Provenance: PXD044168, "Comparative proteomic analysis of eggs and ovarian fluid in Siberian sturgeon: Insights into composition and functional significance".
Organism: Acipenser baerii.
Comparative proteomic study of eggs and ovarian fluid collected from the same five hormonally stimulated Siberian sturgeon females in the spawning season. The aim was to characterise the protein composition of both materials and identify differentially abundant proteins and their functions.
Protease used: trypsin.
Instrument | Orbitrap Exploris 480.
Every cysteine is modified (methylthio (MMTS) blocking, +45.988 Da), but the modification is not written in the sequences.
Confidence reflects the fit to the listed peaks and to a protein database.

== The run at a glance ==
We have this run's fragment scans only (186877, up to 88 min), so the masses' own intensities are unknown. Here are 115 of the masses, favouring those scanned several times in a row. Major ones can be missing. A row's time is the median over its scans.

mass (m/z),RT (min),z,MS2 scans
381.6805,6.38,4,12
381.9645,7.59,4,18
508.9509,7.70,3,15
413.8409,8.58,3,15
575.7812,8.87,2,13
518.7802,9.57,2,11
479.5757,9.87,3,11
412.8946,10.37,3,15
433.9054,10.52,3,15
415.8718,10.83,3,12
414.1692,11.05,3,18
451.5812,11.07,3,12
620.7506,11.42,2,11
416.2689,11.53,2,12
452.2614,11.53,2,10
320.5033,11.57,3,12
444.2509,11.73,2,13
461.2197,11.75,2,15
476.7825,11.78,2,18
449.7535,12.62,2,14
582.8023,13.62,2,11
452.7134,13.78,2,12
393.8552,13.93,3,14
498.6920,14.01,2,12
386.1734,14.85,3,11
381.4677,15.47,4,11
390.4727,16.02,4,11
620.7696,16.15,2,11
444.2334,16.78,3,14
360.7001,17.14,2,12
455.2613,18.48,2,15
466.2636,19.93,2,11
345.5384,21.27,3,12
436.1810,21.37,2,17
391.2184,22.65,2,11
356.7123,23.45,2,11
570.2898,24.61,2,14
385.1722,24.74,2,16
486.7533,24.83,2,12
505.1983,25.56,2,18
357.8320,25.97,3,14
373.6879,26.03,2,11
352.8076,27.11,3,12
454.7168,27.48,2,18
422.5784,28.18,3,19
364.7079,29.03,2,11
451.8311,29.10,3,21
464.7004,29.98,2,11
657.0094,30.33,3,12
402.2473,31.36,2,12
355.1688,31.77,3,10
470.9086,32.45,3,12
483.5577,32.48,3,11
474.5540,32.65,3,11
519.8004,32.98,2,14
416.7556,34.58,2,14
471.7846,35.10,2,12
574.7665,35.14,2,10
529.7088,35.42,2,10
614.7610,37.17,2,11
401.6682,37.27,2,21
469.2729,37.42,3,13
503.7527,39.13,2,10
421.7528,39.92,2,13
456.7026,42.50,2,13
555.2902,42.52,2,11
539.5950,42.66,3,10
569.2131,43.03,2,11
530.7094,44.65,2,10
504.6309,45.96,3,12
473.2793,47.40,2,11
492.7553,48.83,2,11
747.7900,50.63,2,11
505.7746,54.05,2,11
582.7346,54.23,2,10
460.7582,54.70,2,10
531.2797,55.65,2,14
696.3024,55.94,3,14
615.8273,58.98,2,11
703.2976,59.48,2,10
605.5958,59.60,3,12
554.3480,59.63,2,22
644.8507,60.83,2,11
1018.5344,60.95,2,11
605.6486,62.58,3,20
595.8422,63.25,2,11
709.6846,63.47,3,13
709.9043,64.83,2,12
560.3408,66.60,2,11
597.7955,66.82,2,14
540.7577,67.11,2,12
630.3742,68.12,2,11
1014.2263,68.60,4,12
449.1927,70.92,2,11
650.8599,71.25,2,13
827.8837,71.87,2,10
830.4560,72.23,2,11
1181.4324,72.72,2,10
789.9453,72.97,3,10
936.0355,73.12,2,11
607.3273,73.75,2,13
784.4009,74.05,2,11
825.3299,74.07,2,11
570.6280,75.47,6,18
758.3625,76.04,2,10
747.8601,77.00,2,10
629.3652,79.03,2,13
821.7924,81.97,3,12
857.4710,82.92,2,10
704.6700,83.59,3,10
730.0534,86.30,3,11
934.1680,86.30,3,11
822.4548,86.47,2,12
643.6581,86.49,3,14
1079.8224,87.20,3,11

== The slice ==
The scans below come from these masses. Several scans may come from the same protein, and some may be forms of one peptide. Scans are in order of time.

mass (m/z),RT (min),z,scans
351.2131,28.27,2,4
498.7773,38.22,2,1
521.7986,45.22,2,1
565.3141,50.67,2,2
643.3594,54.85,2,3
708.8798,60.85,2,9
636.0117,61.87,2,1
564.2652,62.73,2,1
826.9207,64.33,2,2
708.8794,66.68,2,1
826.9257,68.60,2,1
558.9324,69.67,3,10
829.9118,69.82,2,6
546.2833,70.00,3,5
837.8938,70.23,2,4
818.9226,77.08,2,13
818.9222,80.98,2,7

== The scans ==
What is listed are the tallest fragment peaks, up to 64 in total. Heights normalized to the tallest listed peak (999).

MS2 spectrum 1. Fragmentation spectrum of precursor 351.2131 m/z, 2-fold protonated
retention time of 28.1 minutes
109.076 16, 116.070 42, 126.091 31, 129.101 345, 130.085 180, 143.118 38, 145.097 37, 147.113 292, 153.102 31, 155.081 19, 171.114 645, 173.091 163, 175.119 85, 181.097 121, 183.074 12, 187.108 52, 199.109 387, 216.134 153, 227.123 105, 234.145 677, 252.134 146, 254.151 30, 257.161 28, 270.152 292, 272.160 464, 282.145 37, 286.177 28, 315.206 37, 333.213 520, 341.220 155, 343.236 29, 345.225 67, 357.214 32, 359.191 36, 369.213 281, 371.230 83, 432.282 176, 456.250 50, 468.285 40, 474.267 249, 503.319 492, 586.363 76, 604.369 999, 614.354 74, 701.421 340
Ion assignments:
y1+ +K: 147.113
y2+ +S: 234.145
y3+ +V: 333.213
y4+ +V: 432.282
y5+ +A: 503.319
y6+ +T: 604.369
b2+ +PT: 199.109
b4+ +AV: 369.213
b5+ +V: 468.285
y1-H2O+: 129.101
y1-NH3+: 130.085
y2-H2O+: 216.134
y3-H2O+: 315.206
y6-H2O+: 586.363
b2-H2O+: 181.097
b3-H2O+: 252.134
a2+: 171.114
a4+: 341.220
parent+: 701.421
internal-TA-CO: 145.097
internal-TA-H2O: 155.081
internal-TA: 173.091
internal-VS: 187.108
internal-TAV-H2O: 254.151
internal-TAV: 272.160
internal-VVS: 286.177
internal-AVVS: 357.214
internal-TAVV: 371.230
Plausible peptides:
1. PTAVVSK (99%)
From: Vitellogenin-like (AOXY_G13922, A0AAD8G1Q3, Acipenser oxyrinchus)

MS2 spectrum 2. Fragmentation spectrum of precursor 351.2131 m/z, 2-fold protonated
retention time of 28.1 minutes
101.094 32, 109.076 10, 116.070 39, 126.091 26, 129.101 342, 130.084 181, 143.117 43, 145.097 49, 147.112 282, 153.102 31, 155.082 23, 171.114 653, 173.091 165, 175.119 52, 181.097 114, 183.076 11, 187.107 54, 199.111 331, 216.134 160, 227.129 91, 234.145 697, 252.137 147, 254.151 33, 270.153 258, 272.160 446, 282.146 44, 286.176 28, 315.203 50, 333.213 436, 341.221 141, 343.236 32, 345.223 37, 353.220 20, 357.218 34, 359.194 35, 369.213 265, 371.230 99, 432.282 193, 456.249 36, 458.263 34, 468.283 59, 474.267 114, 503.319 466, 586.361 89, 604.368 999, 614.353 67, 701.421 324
Same precursor as scan 1 and at about the same time. Recurring here: scan 1's b4+, b5+, y1+, y2+, y3+, y4+, y5+ and y6+.
Ion assignments:
y1+ +K: 147.112
y2+ +S: 234.145
y3+ +V: 333.213
y4+ +V: 432.282
y5+ +A: 503.319
y6+ +T: 604.368
b2+ +PT: 199.111
b4+ +AV: 369.213
b5+ +V: 468.283
y1-H2O+: 129.101
y1-NH3+: 130.084
y2-H2O+: 216.134
y3-H2O+: 315.203
y6-H2O+: 586.361
b2-H2O+: 181.097
b3-H2O+: 252.137
a2+: 171.114
a4+: 341.221
parent+: 701.421
internal-TA-CO: 145.097
internal-TA-H2O: 155.082
internal-TA: 173.091
internal-VS: 187.107
internal-TAV-H2O: 254.151
internal-TAV: 272.160
internal-VVS: 286.176
internal-TAVV: 371.230
Plausible peptides:
1. PTAVVSK (99%)
From: Vitellogenin-like (AOXY_G13922, A0AAD8G1Q3, Acipenser oxyrinchus)

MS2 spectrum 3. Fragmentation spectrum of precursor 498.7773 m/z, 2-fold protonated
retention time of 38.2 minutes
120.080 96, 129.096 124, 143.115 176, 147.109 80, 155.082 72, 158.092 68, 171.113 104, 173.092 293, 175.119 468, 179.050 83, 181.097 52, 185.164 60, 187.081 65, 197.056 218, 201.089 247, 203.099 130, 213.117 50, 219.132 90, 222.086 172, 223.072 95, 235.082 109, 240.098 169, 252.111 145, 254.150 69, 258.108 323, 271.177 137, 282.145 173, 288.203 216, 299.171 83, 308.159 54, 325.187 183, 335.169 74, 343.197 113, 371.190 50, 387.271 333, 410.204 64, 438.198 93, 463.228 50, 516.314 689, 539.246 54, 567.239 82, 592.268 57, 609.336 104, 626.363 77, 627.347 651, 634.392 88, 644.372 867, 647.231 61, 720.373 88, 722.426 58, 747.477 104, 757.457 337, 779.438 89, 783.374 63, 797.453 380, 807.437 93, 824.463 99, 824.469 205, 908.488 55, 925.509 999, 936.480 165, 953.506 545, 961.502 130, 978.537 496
Ion assignments:
y1+ +R: 175.119
y2+ +L: 288.203
y3+ +V: 387.271
y4+ +E: 516.314
y5+ +Q: 644.372
y6+ +L: 757.457
y8+ +E(-h2o)G: 925.509
b3+ +AE(-h2o)G: 240.098
y1-NH3+: 158.092
y2-NH3+: 271.177
y5-H2O+: 626.363
y5-NH3+: 627.347
y7-NH3+: 797.453
y8-NH3+: 908.488
b3-H2O+: 222.086
b4-H2O+: 335.169
b5-H2O+: 463.228
b6-H2O+: 592.268
a2+: 155.082
internal-GL: 171.113
internal-QE: 258.108
internal-E(-h2o)GL: 282.145
internal-GLQ: 299.171
internal-LQE: 371.190
internal-E(-h2o)GLQ: 410.204
Plausible peptides:
1. AE(-h2o)GLQEVLR (45%)
From: Vitellogenin-like (AOXY_G13922, A0AAD8G1Q3, Acipenser oxyrinchus), if the peptide is right

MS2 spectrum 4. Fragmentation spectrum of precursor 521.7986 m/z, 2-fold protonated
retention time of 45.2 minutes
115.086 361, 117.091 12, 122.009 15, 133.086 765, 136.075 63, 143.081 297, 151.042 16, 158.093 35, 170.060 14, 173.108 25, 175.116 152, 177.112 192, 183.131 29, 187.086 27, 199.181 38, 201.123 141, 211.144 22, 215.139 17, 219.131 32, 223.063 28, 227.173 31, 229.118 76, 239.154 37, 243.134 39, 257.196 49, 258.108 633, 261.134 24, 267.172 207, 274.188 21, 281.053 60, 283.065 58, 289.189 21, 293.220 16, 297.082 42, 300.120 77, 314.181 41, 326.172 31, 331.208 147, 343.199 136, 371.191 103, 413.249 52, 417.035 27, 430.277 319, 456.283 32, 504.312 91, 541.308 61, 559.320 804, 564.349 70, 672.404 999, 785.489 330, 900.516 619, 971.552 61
Ion assignments:
y2+ +VR: 274.188
y3+ +G: 331.208
y4+ +V: 430.277
y5+ +E: 559.320
y6+ +L: 672.404
y7+ +L: 785.489
y8+ +D: 900.516
y9+ +A: 971.552
b2+ +AA: 143.081
b3+ +D: 258.108
b4+ +L: 371.191
y1-NH3+: 158.093
y3-NH3+: 314.181
y4-NH3+: 413.249
y5-H2O+: 541.308
a2+: 115.086
a4+: 343.199
internal-LL-CO: 199.181
internal-DL-CO: 201.123
internal-LE-CO: 215.139
internal-LL: 227.173
internal-DL: 229.118
internal-LE: 243.134
Plausible peptides:
1. AADLLEVGVR (99%)
From: Vitellogenin-like (AOXY_G13922, A0AAD8G1Q3, Acipenser oxyrinchus)

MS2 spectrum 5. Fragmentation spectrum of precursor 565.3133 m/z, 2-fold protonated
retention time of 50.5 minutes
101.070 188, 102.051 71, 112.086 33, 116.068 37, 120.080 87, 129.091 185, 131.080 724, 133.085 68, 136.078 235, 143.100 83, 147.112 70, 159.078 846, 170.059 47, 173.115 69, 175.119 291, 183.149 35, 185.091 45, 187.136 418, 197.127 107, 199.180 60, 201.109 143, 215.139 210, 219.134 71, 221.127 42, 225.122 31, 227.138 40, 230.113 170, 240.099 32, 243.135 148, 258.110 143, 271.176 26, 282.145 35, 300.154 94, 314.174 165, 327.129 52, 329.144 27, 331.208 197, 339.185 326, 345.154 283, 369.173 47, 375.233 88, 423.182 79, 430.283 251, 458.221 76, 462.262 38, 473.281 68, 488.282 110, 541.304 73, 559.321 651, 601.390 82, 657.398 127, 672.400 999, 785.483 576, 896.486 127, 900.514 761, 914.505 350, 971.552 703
Relative to scan 4, this peptide measures about 87.03 Da heavier. Shared peaks include scan 4's y3+, y4+, y5+, y6+, y7+, y8+ and y9+. Shifted by that mass: scan 4's b2+ to 230.113 (b3+ here), b4+ to 458.221 (b5+ here).
Ion assignments:
y1+ +R: 175.119
y3+ +GV: 331.208
y4+ +V: 430.283
y5+ +E: 559.321
y6+ +L: 672.400
y7+ +L: 785.483
y8+ +D: 900.514
y9+ +A: 971.552
b2+ +SA: 159.078
b3+ +A: 230.113
b5+ +DL: 458.221
y5-H2O+: 541.304
b4-H2O+: 327.129
a2+: 131.080
internal-LE-CO: 215.139
internal-LE-H2O: 225.122
internal-LE: 243.135
internal-AAD: 258.110
internal-ADL: 300.154
imm R-NH3: 112.086
Plausible peptides:
1. SAADLLEVGVR (99%)
From: Vitellogenin-like (AOXY_G13922, A0AAD8G1Q3, Acipenser oxyrinchus)

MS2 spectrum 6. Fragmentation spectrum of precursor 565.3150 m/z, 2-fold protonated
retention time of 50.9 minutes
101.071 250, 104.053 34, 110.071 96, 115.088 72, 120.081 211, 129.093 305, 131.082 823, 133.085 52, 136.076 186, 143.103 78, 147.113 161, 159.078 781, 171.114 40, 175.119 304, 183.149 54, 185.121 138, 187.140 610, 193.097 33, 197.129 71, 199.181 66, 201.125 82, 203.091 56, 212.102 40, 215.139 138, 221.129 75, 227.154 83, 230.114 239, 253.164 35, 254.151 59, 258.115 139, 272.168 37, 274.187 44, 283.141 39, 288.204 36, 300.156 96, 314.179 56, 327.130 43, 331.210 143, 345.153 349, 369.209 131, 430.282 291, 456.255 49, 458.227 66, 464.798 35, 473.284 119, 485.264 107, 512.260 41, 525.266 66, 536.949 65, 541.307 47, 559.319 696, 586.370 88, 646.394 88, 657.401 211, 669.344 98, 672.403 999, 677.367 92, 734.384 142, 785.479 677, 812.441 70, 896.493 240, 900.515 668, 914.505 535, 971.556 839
The same precursor as scan 5 and at about the same time. Shared peaks include that scan's y1+, y3+, y4+, y5+, y6+, y7+, y8+ and y9+.
Ion assignments:
y1+ +R: 175.119
y2+ +V: 274.187
y3+ +G: 331.210
y4+ +V: 430.282
y5+ +E: 559.319
y6+ +L: 672.403
y7+ +L: 785.479
y8+ +D: 900.515
y9+ +A: 971.556
b2+ +SA: 159.078
b3+ +A: 230.114
b5+ +DL: 458.227
y3-NH3+: 314.179
y5-H2O+: 541.307
b3-H2O+: 212.102
b4-H2O+: 327.130
a2+: 131.082
internal-ADL: 300.156
Plausible peptides:
1. SAADLLEVGVR (99%)
From: Vitellogenin-like (AOXY_G13922, A0AAD8G1Q3, Acipenser oxyrinchus)

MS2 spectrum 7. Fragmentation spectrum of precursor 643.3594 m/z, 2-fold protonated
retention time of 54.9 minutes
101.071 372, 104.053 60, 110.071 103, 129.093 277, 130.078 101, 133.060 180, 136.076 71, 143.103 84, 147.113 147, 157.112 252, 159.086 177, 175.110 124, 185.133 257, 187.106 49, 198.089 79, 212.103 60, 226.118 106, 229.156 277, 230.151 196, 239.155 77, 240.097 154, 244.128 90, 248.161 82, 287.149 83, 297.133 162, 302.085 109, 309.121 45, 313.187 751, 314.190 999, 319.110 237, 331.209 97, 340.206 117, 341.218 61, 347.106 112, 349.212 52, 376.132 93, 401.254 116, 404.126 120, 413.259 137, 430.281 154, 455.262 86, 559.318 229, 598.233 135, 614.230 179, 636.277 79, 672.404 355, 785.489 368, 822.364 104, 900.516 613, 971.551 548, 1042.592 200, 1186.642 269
Against scan 6, this peptide measures about 156.09 Da heavier. Shared peaks include that scan's y3+, y4+, y5+, y6+, y7+, y8+ and y9+.
Ion assignments:
y3+ +GVR: 331.209
y4+ +V: 430.281
y5+ +E: 559.318
y6+ +L: 672.404
y7+ +L: 785.489
y8+ +D: 900.516
y9+ +A: 971.551
y10+ +A: 1042.592
y12+ +GS: 1186.642
b3+ +VGS: 244.128
b3-H2O+: 226.118
Plausible peptides:
1. VGSAADLLEVGVR (99%)
From: Vitellogenin-like (AOXY_G13922, A0AAD8G1Q3, Acipenser oxyrinchus)

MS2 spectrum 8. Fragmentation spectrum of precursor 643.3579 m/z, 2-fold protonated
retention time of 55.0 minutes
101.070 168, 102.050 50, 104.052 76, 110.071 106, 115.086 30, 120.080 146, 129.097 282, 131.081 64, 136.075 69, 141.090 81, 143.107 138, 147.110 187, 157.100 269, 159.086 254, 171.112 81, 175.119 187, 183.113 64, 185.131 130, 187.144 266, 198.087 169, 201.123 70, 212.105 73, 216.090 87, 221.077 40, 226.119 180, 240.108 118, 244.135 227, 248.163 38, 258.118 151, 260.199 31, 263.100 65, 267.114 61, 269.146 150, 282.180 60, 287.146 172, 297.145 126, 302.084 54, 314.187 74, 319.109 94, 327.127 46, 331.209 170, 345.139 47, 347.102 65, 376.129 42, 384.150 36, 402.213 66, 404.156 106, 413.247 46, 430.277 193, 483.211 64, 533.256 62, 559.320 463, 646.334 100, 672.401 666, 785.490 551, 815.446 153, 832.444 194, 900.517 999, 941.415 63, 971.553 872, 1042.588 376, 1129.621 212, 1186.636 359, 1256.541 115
The same precursor as scan 7 and at about the same time. The peaks in common include that scan's y4+, y5+, y6+, y7+, y8+, y9+, y10+ and y12+.
Ion assignments:
y1+ +R: 175.119
y3+ +GV: 331.209
y4+ +V: 430.277
y5+ +E: 559.320
y6+ +L: 672.401
y7+ +L: 785.490
y8+ +D: 900.517
y9+ +A: 971.553
y10+ +A: 1042.588
y11+ +S: 1129.621
y12+ +G: 1186.636
b2+ +VG: 157.100
y3-NH3+: 314.187
y4-NH3+: 413.247
b3-H2O+: 226.119
internal-SAAD: 345.139
Plausible peptides:
1. VGSAADLLEVGVR (99%)
From: Vitellogenin-like (AOXY_G13922, A0AAD8G1Q3, Acipenser oxyrinchus)

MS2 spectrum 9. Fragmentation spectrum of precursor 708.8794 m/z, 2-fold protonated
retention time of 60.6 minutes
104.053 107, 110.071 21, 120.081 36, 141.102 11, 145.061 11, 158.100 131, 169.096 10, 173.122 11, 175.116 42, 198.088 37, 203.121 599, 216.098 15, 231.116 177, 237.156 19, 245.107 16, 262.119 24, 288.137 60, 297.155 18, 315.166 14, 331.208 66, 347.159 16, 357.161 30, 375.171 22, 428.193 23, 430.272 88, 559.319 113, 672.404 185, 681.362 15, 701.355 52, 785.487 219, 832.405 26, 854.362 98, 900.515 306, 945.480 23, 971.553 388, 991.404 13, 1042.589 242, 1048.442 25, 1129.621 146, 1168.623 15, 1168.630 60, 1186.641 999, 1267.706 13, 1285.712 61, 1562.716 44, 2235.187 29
Compared with scan 7, the neutral mass is about 131.04 Da heavier. The peaks in common include that scan's y4+, y5+, y6+, y7+, y8+, y9+, y10+ and y12+. Moved by the same mass: that scan's b3+ to 375.171 (b4+ here).
Ion assignments:
y1+ +R: 175.116
y3+ +GV: 331.208
y4+ +V: 430.272
y5+ +E: 559.319
y6+ +L: 672.404
y7+ +L: 785.487
y8+ +D: 900.515
y9+ +A: 971.553
y10+ +A: 1042.589
y11+ +S: 1129.621
y12+ +G: 1186.641
y13+ +V: 1285.712
b2+ +MV: 231.116
b3+ +G: 288.137
b4+ +S: 375.171
y12-H2O+: 1168.630
y13-H2O+: 1267.706
b4-H2O+: 357.161
b5-H2O+: 428.193
a2+: 203.121
internal-GS: 145.061
internal-GSA-H2O: 198.088
internal-GSA: 216.098
internal-VGSA: 315.166
imm M: 104.053
Plausible peptides:
1. MVGSAADLLEVGVR (99%)
From: Vitellogenin-like (AOXY_G13922, A0AAD8G1Q3, Acipenser oxyrinchus)

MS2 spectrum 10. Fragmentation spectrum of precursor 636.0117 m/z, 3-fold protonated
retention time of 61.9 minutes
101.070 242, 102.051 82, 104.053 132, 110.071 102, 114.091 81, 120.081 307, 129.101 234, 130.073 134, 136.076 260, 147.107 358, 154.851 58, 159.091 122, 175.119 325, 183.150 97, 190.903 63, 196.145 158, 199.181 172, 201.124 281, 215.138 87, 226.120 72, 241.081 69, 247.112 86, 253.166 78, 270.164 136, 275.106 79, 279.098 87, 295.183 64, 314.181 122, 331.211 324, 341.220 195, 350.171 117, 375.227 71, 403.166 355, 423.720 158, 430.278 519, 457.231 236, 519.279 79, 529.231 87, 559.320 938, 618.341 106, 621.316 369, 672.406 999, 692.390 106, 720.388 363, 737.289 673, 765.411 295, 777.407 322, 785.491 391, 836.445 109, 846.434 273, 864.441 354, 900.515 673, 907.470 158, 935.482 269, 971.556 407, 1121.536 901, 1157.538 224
Compared with scan 9, this peptide measures about 489.27 Da heavier. Shared peaks include that scan's y1+, y3+, y4+, y5+, y6+, y7+, y8+ and y9+. Shifted by that mass: scan 9's b2+ to 720.388 (b6+ here), b3+ to 777.407 (b7+ here), b4+ to 864.441 (b8+ here).
Ion assignments:
y1+ +R: 175.119
y3+ +GV: 331.211
y4+ +V: 430.278
y5+ +E: 559.320
y6+ +L: 672.406
y7+ +L: 785.491
y8+ +D: 900.515
y9+ +A: 971.556
b5+: 621.316
b6+ +V: 720.388
b7+ +G: 777.407
b8+ +S: 864.441
b9+ +A: 935.482
b11+ +AD: 1121.536
y3-NH3+: 314.181
b2-NH3+: 253.166
b8-H2O+: 846.434
b8-H2O++: 423.720
a6+: 692.390
a8+: 836.445
imm M: 104.053
imm Y: 136.076
Plausible peptides:
1. IRGYMVGSAADLLEVGVR (99%)
From: Vitellogenin-like (AOXY_G13922, A0AAD8G1Q3, Acipenser oxyrinchus)

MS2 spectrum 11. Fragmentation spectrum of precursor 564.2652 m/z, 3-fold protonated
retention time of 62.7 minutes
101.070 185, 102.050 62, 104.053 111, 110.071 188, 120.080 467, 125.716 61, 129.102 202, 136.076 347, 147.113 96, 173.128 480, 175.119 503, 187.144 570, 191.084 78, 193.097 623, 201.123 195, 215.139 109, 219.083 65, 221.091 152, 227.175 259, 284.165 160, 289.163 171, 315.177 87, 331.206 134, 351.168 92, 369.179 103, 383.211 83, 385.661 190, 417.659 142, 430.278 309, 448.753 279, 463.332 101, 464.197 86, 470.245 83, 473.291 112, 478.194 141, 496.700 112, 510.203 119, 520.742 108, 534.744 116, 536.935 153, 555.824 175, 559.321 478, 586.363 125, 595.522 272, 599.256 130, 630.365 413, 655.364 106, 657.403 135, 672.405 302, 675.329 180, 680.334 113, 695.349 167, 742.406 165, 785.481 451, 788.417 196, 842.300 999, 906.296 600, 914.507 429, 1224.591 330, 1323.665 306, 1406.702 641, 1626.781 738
Relative to scan 10, this peptide measures about 215.24 Da lighter. Recurring here: scan 10's y1+, y3+, y4+, y5+, y6+ and y7+. Moved by the same mass: scan 10's b11+ to 906.296 (b9+ here).
Ion assignments:
y1+ +R: 175.119
y3+ +GV: 331.206
y4+ +V: 430.278
y5+ +E: 559.321
y6+ +L: 672.405
y7+ +L: 785.481
y12+: 1224.591
y13+ +V: 1323.665
b2+ +GY: 221.091
b9+: 906.296
y14-CH4SO+: 1406.702
b9-CH4SO+: 842.300
a2+: 193.097
imm M: 104.053
imm Y: 136.076
Plausible peptides:
1. GYM(ox)VGSAADLLEVGVR and a calcium ion in place of two protons (+37.947 Da), position not fixed by the fragments (90%)
From: Vitellogenin-like (AOXY_G13922, A0AAD8G1Q3, Acipenser oxyrinchus)

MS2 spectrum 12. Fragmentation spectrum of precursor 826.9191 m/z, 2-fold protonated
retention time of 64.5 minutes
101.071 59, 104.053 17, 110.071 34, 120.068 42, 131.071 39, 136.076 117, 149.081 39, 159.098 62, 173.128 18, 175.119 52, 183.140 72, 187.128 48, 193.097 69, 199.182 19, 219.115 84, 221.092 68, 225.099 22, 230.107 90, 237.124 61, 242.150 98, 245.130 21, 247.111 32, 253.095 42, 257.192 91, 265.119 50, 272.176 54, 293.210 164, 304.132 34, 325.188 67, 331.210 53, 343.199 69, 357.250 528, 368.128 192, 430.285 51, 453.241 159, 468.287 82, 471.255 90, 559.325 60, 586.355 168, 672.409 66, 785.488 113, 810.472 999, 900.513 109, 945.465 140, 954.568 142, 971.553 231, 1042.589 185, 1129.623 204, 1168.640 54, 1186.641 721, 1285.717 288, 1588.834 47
Against scan 11, this peptide measures about 37.95 Da lighter. Shared peaks include scan 11's b2+, y1+, y3+, y5+, y6+ and y7+. Moved by the same mass: scan 11's y12+ to 1186.641, y13+ to 1285.717.
Ion assignments:
y1+ +R: 175.119
y3+ +GV: 331.210
y5+ +EV: 559.325
y6+ +L: 672.409
y7+ +L: 785.488
y8+ +D: 900.513
y9+ +A: 971.553
y10+ +A: 1042.589
y11+ +S: 1129.623
y12+ +G: 1186.641
y13+ +V: 1285.717
b2+ +GY: 221.092
b3+ +M(ox): 368.128
y12-H2O+: 1168.640
a2+: 193.097
internal-M(ox)V-CO: 219.115
internal-M(ox)V: 247.111
internal-M(ox)VG: 304.132
imm M: 104.053
imm Y: 136.076
Plausible peptides:
1. GYM(ox)VGSAADLLEVGVR (99%)
From: Vitellogenin-like (AOXY_G13922, A0AAD8G1Q3, Acipenser oxyrinchus)

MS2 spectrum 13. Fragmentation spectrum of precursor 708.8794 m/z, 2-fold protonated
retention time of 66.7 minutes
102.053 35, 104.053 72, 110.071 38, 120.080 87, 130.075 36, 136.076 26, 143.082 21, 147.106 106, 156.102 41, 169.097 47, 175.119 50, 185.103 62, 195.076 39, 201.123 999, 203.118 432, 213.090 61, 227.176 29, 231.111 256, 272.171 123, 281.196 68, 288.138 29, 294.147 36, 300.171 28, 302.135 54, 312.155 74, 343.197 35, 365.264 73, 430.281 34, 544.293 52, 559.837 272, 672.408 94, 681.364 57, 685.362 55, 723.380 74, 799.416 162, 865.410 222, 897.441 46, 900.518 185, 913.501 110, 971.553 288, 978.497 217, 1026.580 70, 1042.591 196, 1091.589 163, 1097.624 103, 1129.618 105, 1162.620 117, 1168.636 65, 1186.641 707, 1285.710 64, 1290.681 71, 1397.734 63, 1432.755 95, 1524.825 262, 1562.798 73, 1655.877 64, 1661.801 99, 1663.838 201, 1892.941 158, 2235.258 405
The same precursor as scan 9, but 6 min later. Recurring here: that scan's y4+, y6+, y8+, y9+, y10+, y11+, y12+ and y13+.
Ion assignments:
y1+ +R: 175.119
y4+ +VGV: 430.281
y6+ +LE: 672.408
y8+ +DL: 900.518
y9+ +A: 971.553
y10+ +A: 1042.591
y11+ +S: 1129.618
y12+ +G: 1186.641
y13+ +V: 1285.710
b3+ +MVG: 288.138
y12-H2O+: 1168.636
a2+: 203.118
imm M: 104.053
Plausible peptides:
1. MVGSAADLLEVGVR (99%)
From: Vitellogenin-like (AOXY_G13922, A0AAD8G1Q3, Acipenser oxyrinchus)

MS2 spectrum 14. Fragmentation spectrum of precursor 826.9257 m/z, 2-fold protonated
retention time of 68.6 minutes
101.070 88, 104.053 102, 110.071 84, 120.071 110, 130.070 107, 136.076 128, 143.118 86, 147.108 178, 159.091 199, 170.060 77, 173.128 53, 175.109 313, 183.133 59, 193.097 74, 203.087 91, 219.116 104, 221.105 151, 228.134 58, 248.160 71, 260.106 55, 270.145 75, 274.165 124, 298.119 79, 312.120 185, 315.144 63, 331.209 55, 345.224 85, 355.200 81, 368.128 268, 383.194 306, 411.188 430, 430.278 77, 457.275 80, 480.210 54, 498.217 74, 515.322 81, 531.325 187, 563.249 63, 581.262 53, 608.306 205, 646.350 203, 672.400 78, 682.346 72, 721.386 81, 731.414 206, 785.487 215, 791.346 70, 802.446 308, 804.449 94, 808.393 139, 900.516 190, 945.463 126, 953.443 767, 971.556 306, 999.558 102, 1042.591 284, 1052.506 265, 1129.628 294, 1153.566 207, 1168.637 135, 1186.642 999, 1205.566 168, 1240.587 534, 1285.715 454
The same precursor as scan 12, but 4 min later. Shared peaks include scan 12's y6+, y7+, y8+, y9+, y10+, y11+, y12+ and y13+.
Ion assignments:
y3+ +GVR: 331.209
y4+ +V: 430.278
y6+ +LE: 672.400
y7+ +L: 785.487
y8+ +D: 900.516
y9+ +A: 971.556
y10+ +A: 1042.591
y11+ +S: 1129.628
y12+ +G: 1186.642
y13+ +V: 1285.715
b3+ +GYM(ox): 368.128
y12-H2O+: 1168.637
a2+: 193.097
imm M: 104.053
imm Y: 136.076
Plausible peptides:
1. GYM(ox)VGSAADLLEVGVR (90%)
From: Vitellogenin-like (AOXY_G13922, A0AAD8G1Q3, Acipenser oxyrinchus)

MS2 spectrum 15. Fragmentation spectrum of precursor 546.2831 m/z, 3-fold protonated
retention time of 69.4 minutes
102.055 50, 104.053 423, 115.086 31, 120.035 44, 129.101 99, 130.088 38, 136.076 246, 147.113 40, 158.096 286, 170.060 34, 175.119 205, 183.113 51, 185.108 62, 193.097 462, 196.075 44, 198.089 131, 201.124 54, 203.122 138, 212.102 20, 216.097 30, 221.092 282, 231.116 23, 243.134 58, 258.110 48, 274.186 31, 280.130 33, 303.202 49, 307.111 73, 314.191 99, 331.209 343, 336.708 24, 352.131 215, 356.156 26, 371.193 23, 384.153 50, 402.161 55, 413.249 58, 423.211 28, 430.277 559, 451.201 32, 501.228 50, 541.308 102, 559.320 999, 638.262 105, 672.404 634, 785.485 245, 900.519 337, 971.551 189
Against scan 12, the neutral mass is about 16.00 Da lighter. The peaks in common include that scan's b2+, y1+, y3+, y5+, y6+, y7+, y8+ and y9+. Moved by the same mass: that scan's b3+ to 352.131.
Ion assignments:
y1+ +R: 175.119
y2+ +V: 274.186
y3+ +G: 331.209
y4+ +V: 430.277
y5+ +E: 559.320
y6+ +L: 672.404
y6++: 336.708
y7+ +L: 785.485
y8+ +D: 900.519
y9+ +A: 971.551
b2+ +GY: 221.092
b3+ +M: 352.131
b4+ +V: 451.201
y4-NH3+: 413.249
y5-H2O+: 541.308
a2+: 193.097
internal-GSA-H2O: 198.089
internal-MV-CO: 203.122
internal-GSA: 216.097
internal-MV: 231.116
internal-LE: 243.134
internal-AAD: 258.110
internal-AADL: 371.193
imm E: 102.055
imm M: 104.053
imm Y: 136.076
Plausible peptides:
1. GYMVGSAADLLEVGVR (99%)
From: Vitellogenin-like (AOXY_G13922, A0AAD8G1Q3, Acipenser oxyrinchus)

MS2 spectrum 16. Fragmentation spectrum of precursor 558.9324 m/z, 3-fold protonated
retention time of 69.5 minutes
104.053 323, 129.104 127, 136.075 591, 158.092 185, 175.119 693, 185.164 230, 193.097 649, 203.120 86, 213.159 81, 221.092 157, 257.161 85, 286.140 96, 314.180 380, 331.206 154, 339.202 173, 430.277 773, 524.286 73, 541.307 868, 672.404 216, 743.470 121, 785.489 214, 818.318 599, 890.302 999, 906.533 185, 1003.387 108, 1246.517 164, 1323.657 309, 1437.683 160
Ion assignments:
y1+ +R: 175.119
y3+ +GV: 331.206
y4+ +V: 430.277
y6+ +LE: 672.404
y7+ +L: 785.489
y13+: 1323.657
b2+ +GY: 221.092
b9+: 890.302
b10+ +L: 1003.387
y1-NH3+: 158.092
y2-NH3+: 257.161
y3-NH3+: 314.180
y5-H2O+: 541.307
y14-NH3+: 1437.683
a2+: 193.097
internal-EVG: 286.140
imm M: 104.053
imm Y: 136.075
Plausible peptides:
1. GYMVGSAADLLEVGVR with a calcium ion in place of two protons (+37.947 Da); the site is not settled (40%)
From: Vitellogenin-like (AOXY_G13922, A0AAD8G1Q3, Acipenser oxyrinchus), if the peptide is right

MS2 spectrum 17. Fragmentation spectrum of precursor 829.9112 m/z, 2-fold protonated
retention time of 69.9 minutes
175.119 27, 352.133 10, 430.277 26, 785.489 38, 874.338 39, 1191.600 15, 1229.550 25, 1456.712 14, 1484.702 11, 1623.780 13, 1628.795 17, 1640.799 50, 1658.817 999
Ion assignments:
y1+ +R: 175.119
y4+ +VGV: 430.277
y7+ +LLE: 785.489
b3+ +GYM: 352.133
b9+: 874.338
b12+ +LLE: 1229.550
b15+ +VGV: 1484.702
y12-NH3+: 1191.600
a15+: 1456.712
parent+: 1658.817
Plausible peptides:
1. GYMVGSAADLLEVGVR, carrying a sodium ion in place of a proton (+21.982 Da) at an undetermined site (40%)
From: Vitellogenin-like (AOXY_G13922, A0AAD8G1Q3, Acipenser oxyrinchus), if the peptide is right

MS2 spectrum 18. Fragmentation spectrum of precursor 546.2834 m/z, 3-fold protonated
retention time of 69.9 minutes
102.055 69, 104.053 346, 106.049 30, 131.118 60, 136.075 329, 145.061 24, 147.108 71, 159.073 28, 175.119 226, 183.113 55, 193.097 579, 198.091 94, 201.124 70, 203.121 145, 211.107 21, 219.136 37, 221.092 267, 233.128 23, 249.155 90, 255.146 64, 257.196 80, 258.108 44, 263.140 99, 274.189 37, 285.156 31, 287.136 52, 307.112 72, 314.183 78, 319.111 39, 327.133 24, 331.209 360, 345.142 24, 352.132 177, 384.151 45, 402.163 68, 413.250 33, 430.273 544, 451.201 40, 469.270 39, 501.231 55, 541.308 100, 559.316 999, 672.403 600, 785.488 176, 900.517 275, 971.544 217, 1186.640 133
Same precursor as scan 15. The peaks in common include that scan's y2+, y3+, y4+, y5+, y6+, y7+, y8+ and y9+.
Ion assignments:
y1+ +R: 175.119
y2+ +V: 274.189
y3+ +G: 331.209
y4+ +V: 430.273
y5+ +E: 559.316
y6+ +L: 672.403
y7+ +L: 785.488
y8+ +D: 900.517
y9+ +A: 971.544
y12+ +GSA: 1186.640
b2+ +GY: 221.092
b3+ +M: 352.132
b4+ +V: 451.201
y3-NH3+: 314.183
y4-NH3+: 413.250
y5-H2O+: 541.308
a2+: 193.097
internal-GS: 145.061
internal-AAD: 258.108
internal-GSAA: 287.136
internal-SAAD: 345.142
imm E: 102.055
imm M: 104.053
imm Y: 136.075
Plausible peptides:
1. GYMVGSAADLLEVGVR (99%)
From: Vitellogenin-like (AOXY_G13922, A0AAD8G1Q3, Acipenser oxyrinchus)

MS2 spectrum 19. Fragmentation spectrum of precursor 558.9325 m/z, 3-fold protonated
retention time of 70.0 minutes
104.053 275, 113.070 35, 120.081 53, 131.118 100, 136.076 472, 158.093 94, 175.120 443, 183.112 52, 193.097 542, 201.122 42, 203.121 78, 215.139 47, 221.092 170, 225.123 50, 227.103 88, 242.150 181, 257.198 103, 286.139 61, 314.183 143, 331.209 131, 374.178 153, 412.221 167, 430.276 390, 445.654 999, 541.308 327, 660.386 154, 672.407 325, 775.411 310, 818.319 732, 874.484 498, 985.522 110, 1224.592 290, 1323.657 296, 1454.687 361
Ion assignments:
y1+ +R: 175.120
y3+ +GV: 331.209
y4+ +V: 430.276
y6+ +LE: 672.407
y12+: 1224.592
y13+ +V: 1323.657
y14+ +M: 1454.687
b2+ +GY: 221.092
y1-NH3+: 158.093
y3-NH3+: 314.183
y5-H2O+: 541.308
a2+: 193.097
internal-EVG: 286.139
imm M: 104.053
imm Y: 136.076
Plausible peptides:
1. GYMVGSAADLLEVGVR with a calcium ion in place of two protons (+37.947 Da); the site is not settled (40%)
From: Vitellogenin-like (AOXY_G13922, A0AAD8G1Q3, Acipenser oxyrinchus), if the peptide is right

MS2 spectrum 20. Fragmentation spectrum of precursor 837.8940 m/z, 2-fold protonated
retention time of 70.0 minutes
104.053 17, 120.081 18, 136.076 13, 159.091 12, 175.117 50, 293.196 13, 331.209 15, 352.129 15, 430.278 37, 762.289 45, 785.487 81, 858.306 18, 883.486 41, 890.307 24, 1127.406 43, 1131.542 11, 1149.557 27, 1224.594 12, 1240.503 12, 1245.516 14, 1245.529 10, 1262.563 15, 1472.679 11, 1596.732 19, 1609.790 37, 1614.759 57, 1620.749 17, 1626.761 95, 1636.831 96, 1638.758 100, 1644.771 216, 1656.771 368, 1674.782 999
Ion assignments:
y1+ +R: 175.117
y3+ +GV: 331.209
y4+ +V: 430.278
y7+ +LLE: 785.487
y12+: 1224.594
b3+ +GYM: 352.129
b9+: 890.307
b12+ +LLE: 1245.516
y11-H2O+: 1149.557
parent+: 1674.782
imm M: 104.053
imm Y: 136.076
Plausible peptides:
1. GYMVGSAADLLEVGVR, carrying a calcium ion in place of two protons (+37.947 Da) at an undetermined site (40%)
From: Vitellogenin-like (AOXY_G13922, A0AAD8G1Q3, Acipenser oxyrinchus), if the peptide is right

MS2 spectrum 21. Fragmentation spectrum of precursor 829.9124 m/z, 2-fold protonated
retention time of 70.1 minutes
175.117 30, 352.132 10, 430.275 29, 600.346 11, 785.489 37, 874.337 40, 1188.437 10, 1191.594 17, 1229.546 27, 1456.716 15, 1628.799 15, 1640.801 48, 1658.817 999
Ion assignments:
y1+ +R: 175.117
y4+ +VGV: 430.275
y7+ +LLE: 785.489
b3+ +GYM: 352.132
b9+: 874.337
b12+ +LLE: 1229.546
y12-NH3+: 1191.594
parent+: 1658.817
Plausible peptides:
1. GYMVGSAADLLEVGVR, carrying a sodium ion in place of a proton (+21.982 Da) at an undetermined site (40%)
From: Vitellogenin-like (AOXY_G13922, A0AAD8G1Q3, Acipenser oxyrinchus), if the peptide is right

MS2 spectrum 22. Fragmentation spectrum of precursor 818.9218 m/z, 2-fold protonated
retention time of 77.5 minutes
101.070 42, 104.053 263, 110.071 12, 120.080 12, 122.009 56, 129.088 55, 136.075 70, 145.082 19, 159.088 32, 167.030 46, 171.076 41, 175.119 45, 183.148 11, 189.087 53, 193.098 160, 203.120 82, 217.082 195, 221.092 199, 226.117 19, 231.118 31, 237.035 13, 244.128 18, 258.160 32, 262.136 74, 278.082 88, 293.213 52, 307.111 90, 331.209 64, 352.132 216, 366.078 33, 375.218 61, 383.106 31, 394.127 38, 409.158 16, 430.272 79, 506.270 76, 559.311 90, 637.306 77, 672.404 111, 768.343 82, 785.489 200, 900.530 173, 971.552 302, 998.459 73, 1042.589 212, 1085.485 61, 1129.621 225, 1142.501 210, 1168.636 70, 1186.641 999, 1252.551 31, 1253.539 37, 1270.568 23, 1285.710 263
The same neutral mass as scan 18, at another charge, but 8 min later. Shared peaks include that scan's b3+, y1+, y3+, y4+, y6+, y7+, y9+ and y12+.
Ion assignments:
y1+ +R: 175.119
y3+ +GV: 331.209
y4+ +V: 430.272
y6+ +LE: 672.404
y7+ +L: 785.489
y9+ +AD: 971.552
y10+ +A: 1042.589
y11+ +S: 1129.621
y12+ +G: 1186.641
y13+ +V: 1285.710
b2+ +GY: 221.092
b3+ +M: 352.132
y12-H2O+: 1168.636
a2+: 193.098
internal-MV-CO: 203.120
internal-VGS-H2O: 226.117
internal-MV: 231.118
internal-VGS: 244.128
imm M: 104.053
imm Y: 136.075
Plausible peptides:
1. GYMVGSAADLLEVGVR (99%)
From: Vitellogenin-like (AOXY_G13922, A0AAD8G1Q3, Acipenser oxyrinchus)

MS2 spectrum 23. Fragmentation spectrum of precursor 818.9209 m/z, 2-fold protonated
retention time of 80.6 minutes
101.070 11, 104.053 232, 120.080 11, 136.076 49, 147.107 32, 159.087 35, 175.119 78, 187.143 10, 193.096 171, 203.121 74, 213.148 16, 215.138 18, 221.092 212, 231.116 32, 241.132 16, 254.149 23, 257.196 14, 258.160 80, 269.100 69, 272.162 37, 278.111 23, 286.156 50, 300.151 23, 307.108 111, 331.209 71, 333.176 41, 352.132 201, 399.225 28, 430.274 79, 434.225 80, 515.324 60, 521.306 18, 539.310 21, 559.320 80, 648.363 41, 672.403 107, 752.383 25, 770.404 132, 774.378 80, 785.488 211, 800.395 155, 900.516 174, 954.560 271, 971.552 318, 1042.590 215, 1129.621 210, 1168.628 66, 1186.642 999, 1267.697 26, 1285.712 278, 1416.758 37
Same neutral mass as scan 15, at another charge, but 11 min later. The peaks in common include scan 15's y1+, y3+, y4+, y5+, y6+, y7+, y8+ and y9+.
Ion assignments:
y1+ +R: 175.119
y3+ +GV: 331.209
y4+ +V: 430.274
y5+ +E: 559.320
y6+ +L: 672.403
y7+ +L: 785.488
y8+ +D: 900.516
y9+ +A: 971.552
y10+ +A: 1042.590
y11+ +S: 1129.621
y12+ +G: 1186.642
y13+ +V: 1285.712
y14+ +M: 1416.758
b2+ +GY: 221.092
b3+ +M: 352.132
y12-H2O+: 1168.628
y13-H2O+: 1267.697
a2+: 193.096
internal-MV-CO: 203.121
internal-MV: 231.116
internal-LEVG: 399.225
imm M: 104.053
imm Y: 136.076
Plausible peptides:
1. GYMVGSAADLLEVGVR (99%)
From: Vitellogenin-like (AOXY_G13922, A0AAD8G1Q3, Acipenser oxyrinchus)

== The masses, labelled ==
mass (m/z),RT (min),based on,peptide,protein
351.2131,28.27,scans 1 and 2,PTAVVSK,Vitellogenin-like (A0AAD8G1Q3)
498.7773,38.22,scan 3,AE(-h2o)GLQEVLR (only a guess),"Vitellogenin-like (A0AAD8G1Q3), if the peptide is right"
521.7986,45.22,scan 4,AADLLEVGVR,Vitellogenin-like (A0AAD8G1Q3)
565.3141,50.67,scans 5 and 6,SAADLLEVGVR,Vitellogenin-like (A0AAD8G1Q3)
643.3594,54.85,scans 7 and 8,VGSAADLLEVGVR,Vitellogenin-like (A0AAD8G1Q3)
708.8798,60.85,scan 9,MVGSAADLLEVGVR,Vitellogenin-like (A0AAD8G1Q3)
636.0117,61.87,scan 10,IRGYMVGSAADLLEVGVR,Vitellogenin-like (A0AAD8G1Q3)
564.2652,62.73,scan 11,GYM(ox)VGSAADLLEVGVR + a calcium ion in place of two protons (+37.947 Da) (site open),Vitellogenin-like (A0AAD8G1Q3)
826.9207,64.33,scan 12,GYM(ox)VGSAADLLEVGVR,Vitellogenin-like (A0AAD8G1Q3)
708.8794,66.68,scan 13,MVGSAADLLEVGVR,Vitellogenin-like (A0AAD8G1Q3)
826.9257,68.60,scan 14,GYM(ox)VGSAADLLEVGVR,Vitellogenin-like (A0AAD8G1Q3)
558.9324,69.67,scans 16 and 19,"GYMVGSAADLLEVGVR, carrying a calcium ion in place of two protons (+37.947 Da) at an undetermined site (only a guess)","Vitellogenin-like (A0AAD8G1Q3), if the peptide is right"
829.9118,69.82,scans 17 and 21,GYMVGSAADLLEVGVR + a sodium ion in place of a proton (+21.982 Da) (site open) (only a guess),"Vitellogenin-like (A0AAD8G1Q3), if the peptide is right"
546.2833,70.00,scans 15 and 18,GYMVGSAADLLEVGVR,Vitellogenin-like (A0AAD8G1Q3)
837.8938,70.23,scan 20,GYMVGSAADLLEVGVR with a calcium ion in place of two protons (+37.947 Da) (unlocalised) (only a guess),"Vitellogenin-like (A0AAD8G1Q3), if the peptide is right"
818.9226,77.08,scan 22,GYMVGSAADLLEVGVR,Vitellogenin-like (A0AAD8G1Q3)
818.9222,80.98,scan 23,GYMVGSAADLLEVGVR,Vitellogenin-like (A0AAD8G1Q3)

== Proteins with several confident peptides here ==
- Scans 1, 2, 4, 5, 6, 7, 8, 9, 10, 11, 12, 13, 14, 15, 18, 22 and 23: 7 peptides of Vitellogenin-like (AOXY_G13922, A0AAD8G1Q3, Acipenser oxyrinchus). These scans cover residues 659-683 of its 1749 residues. Scans 3, 16, 17, 19, 20 and 21 may belong here too.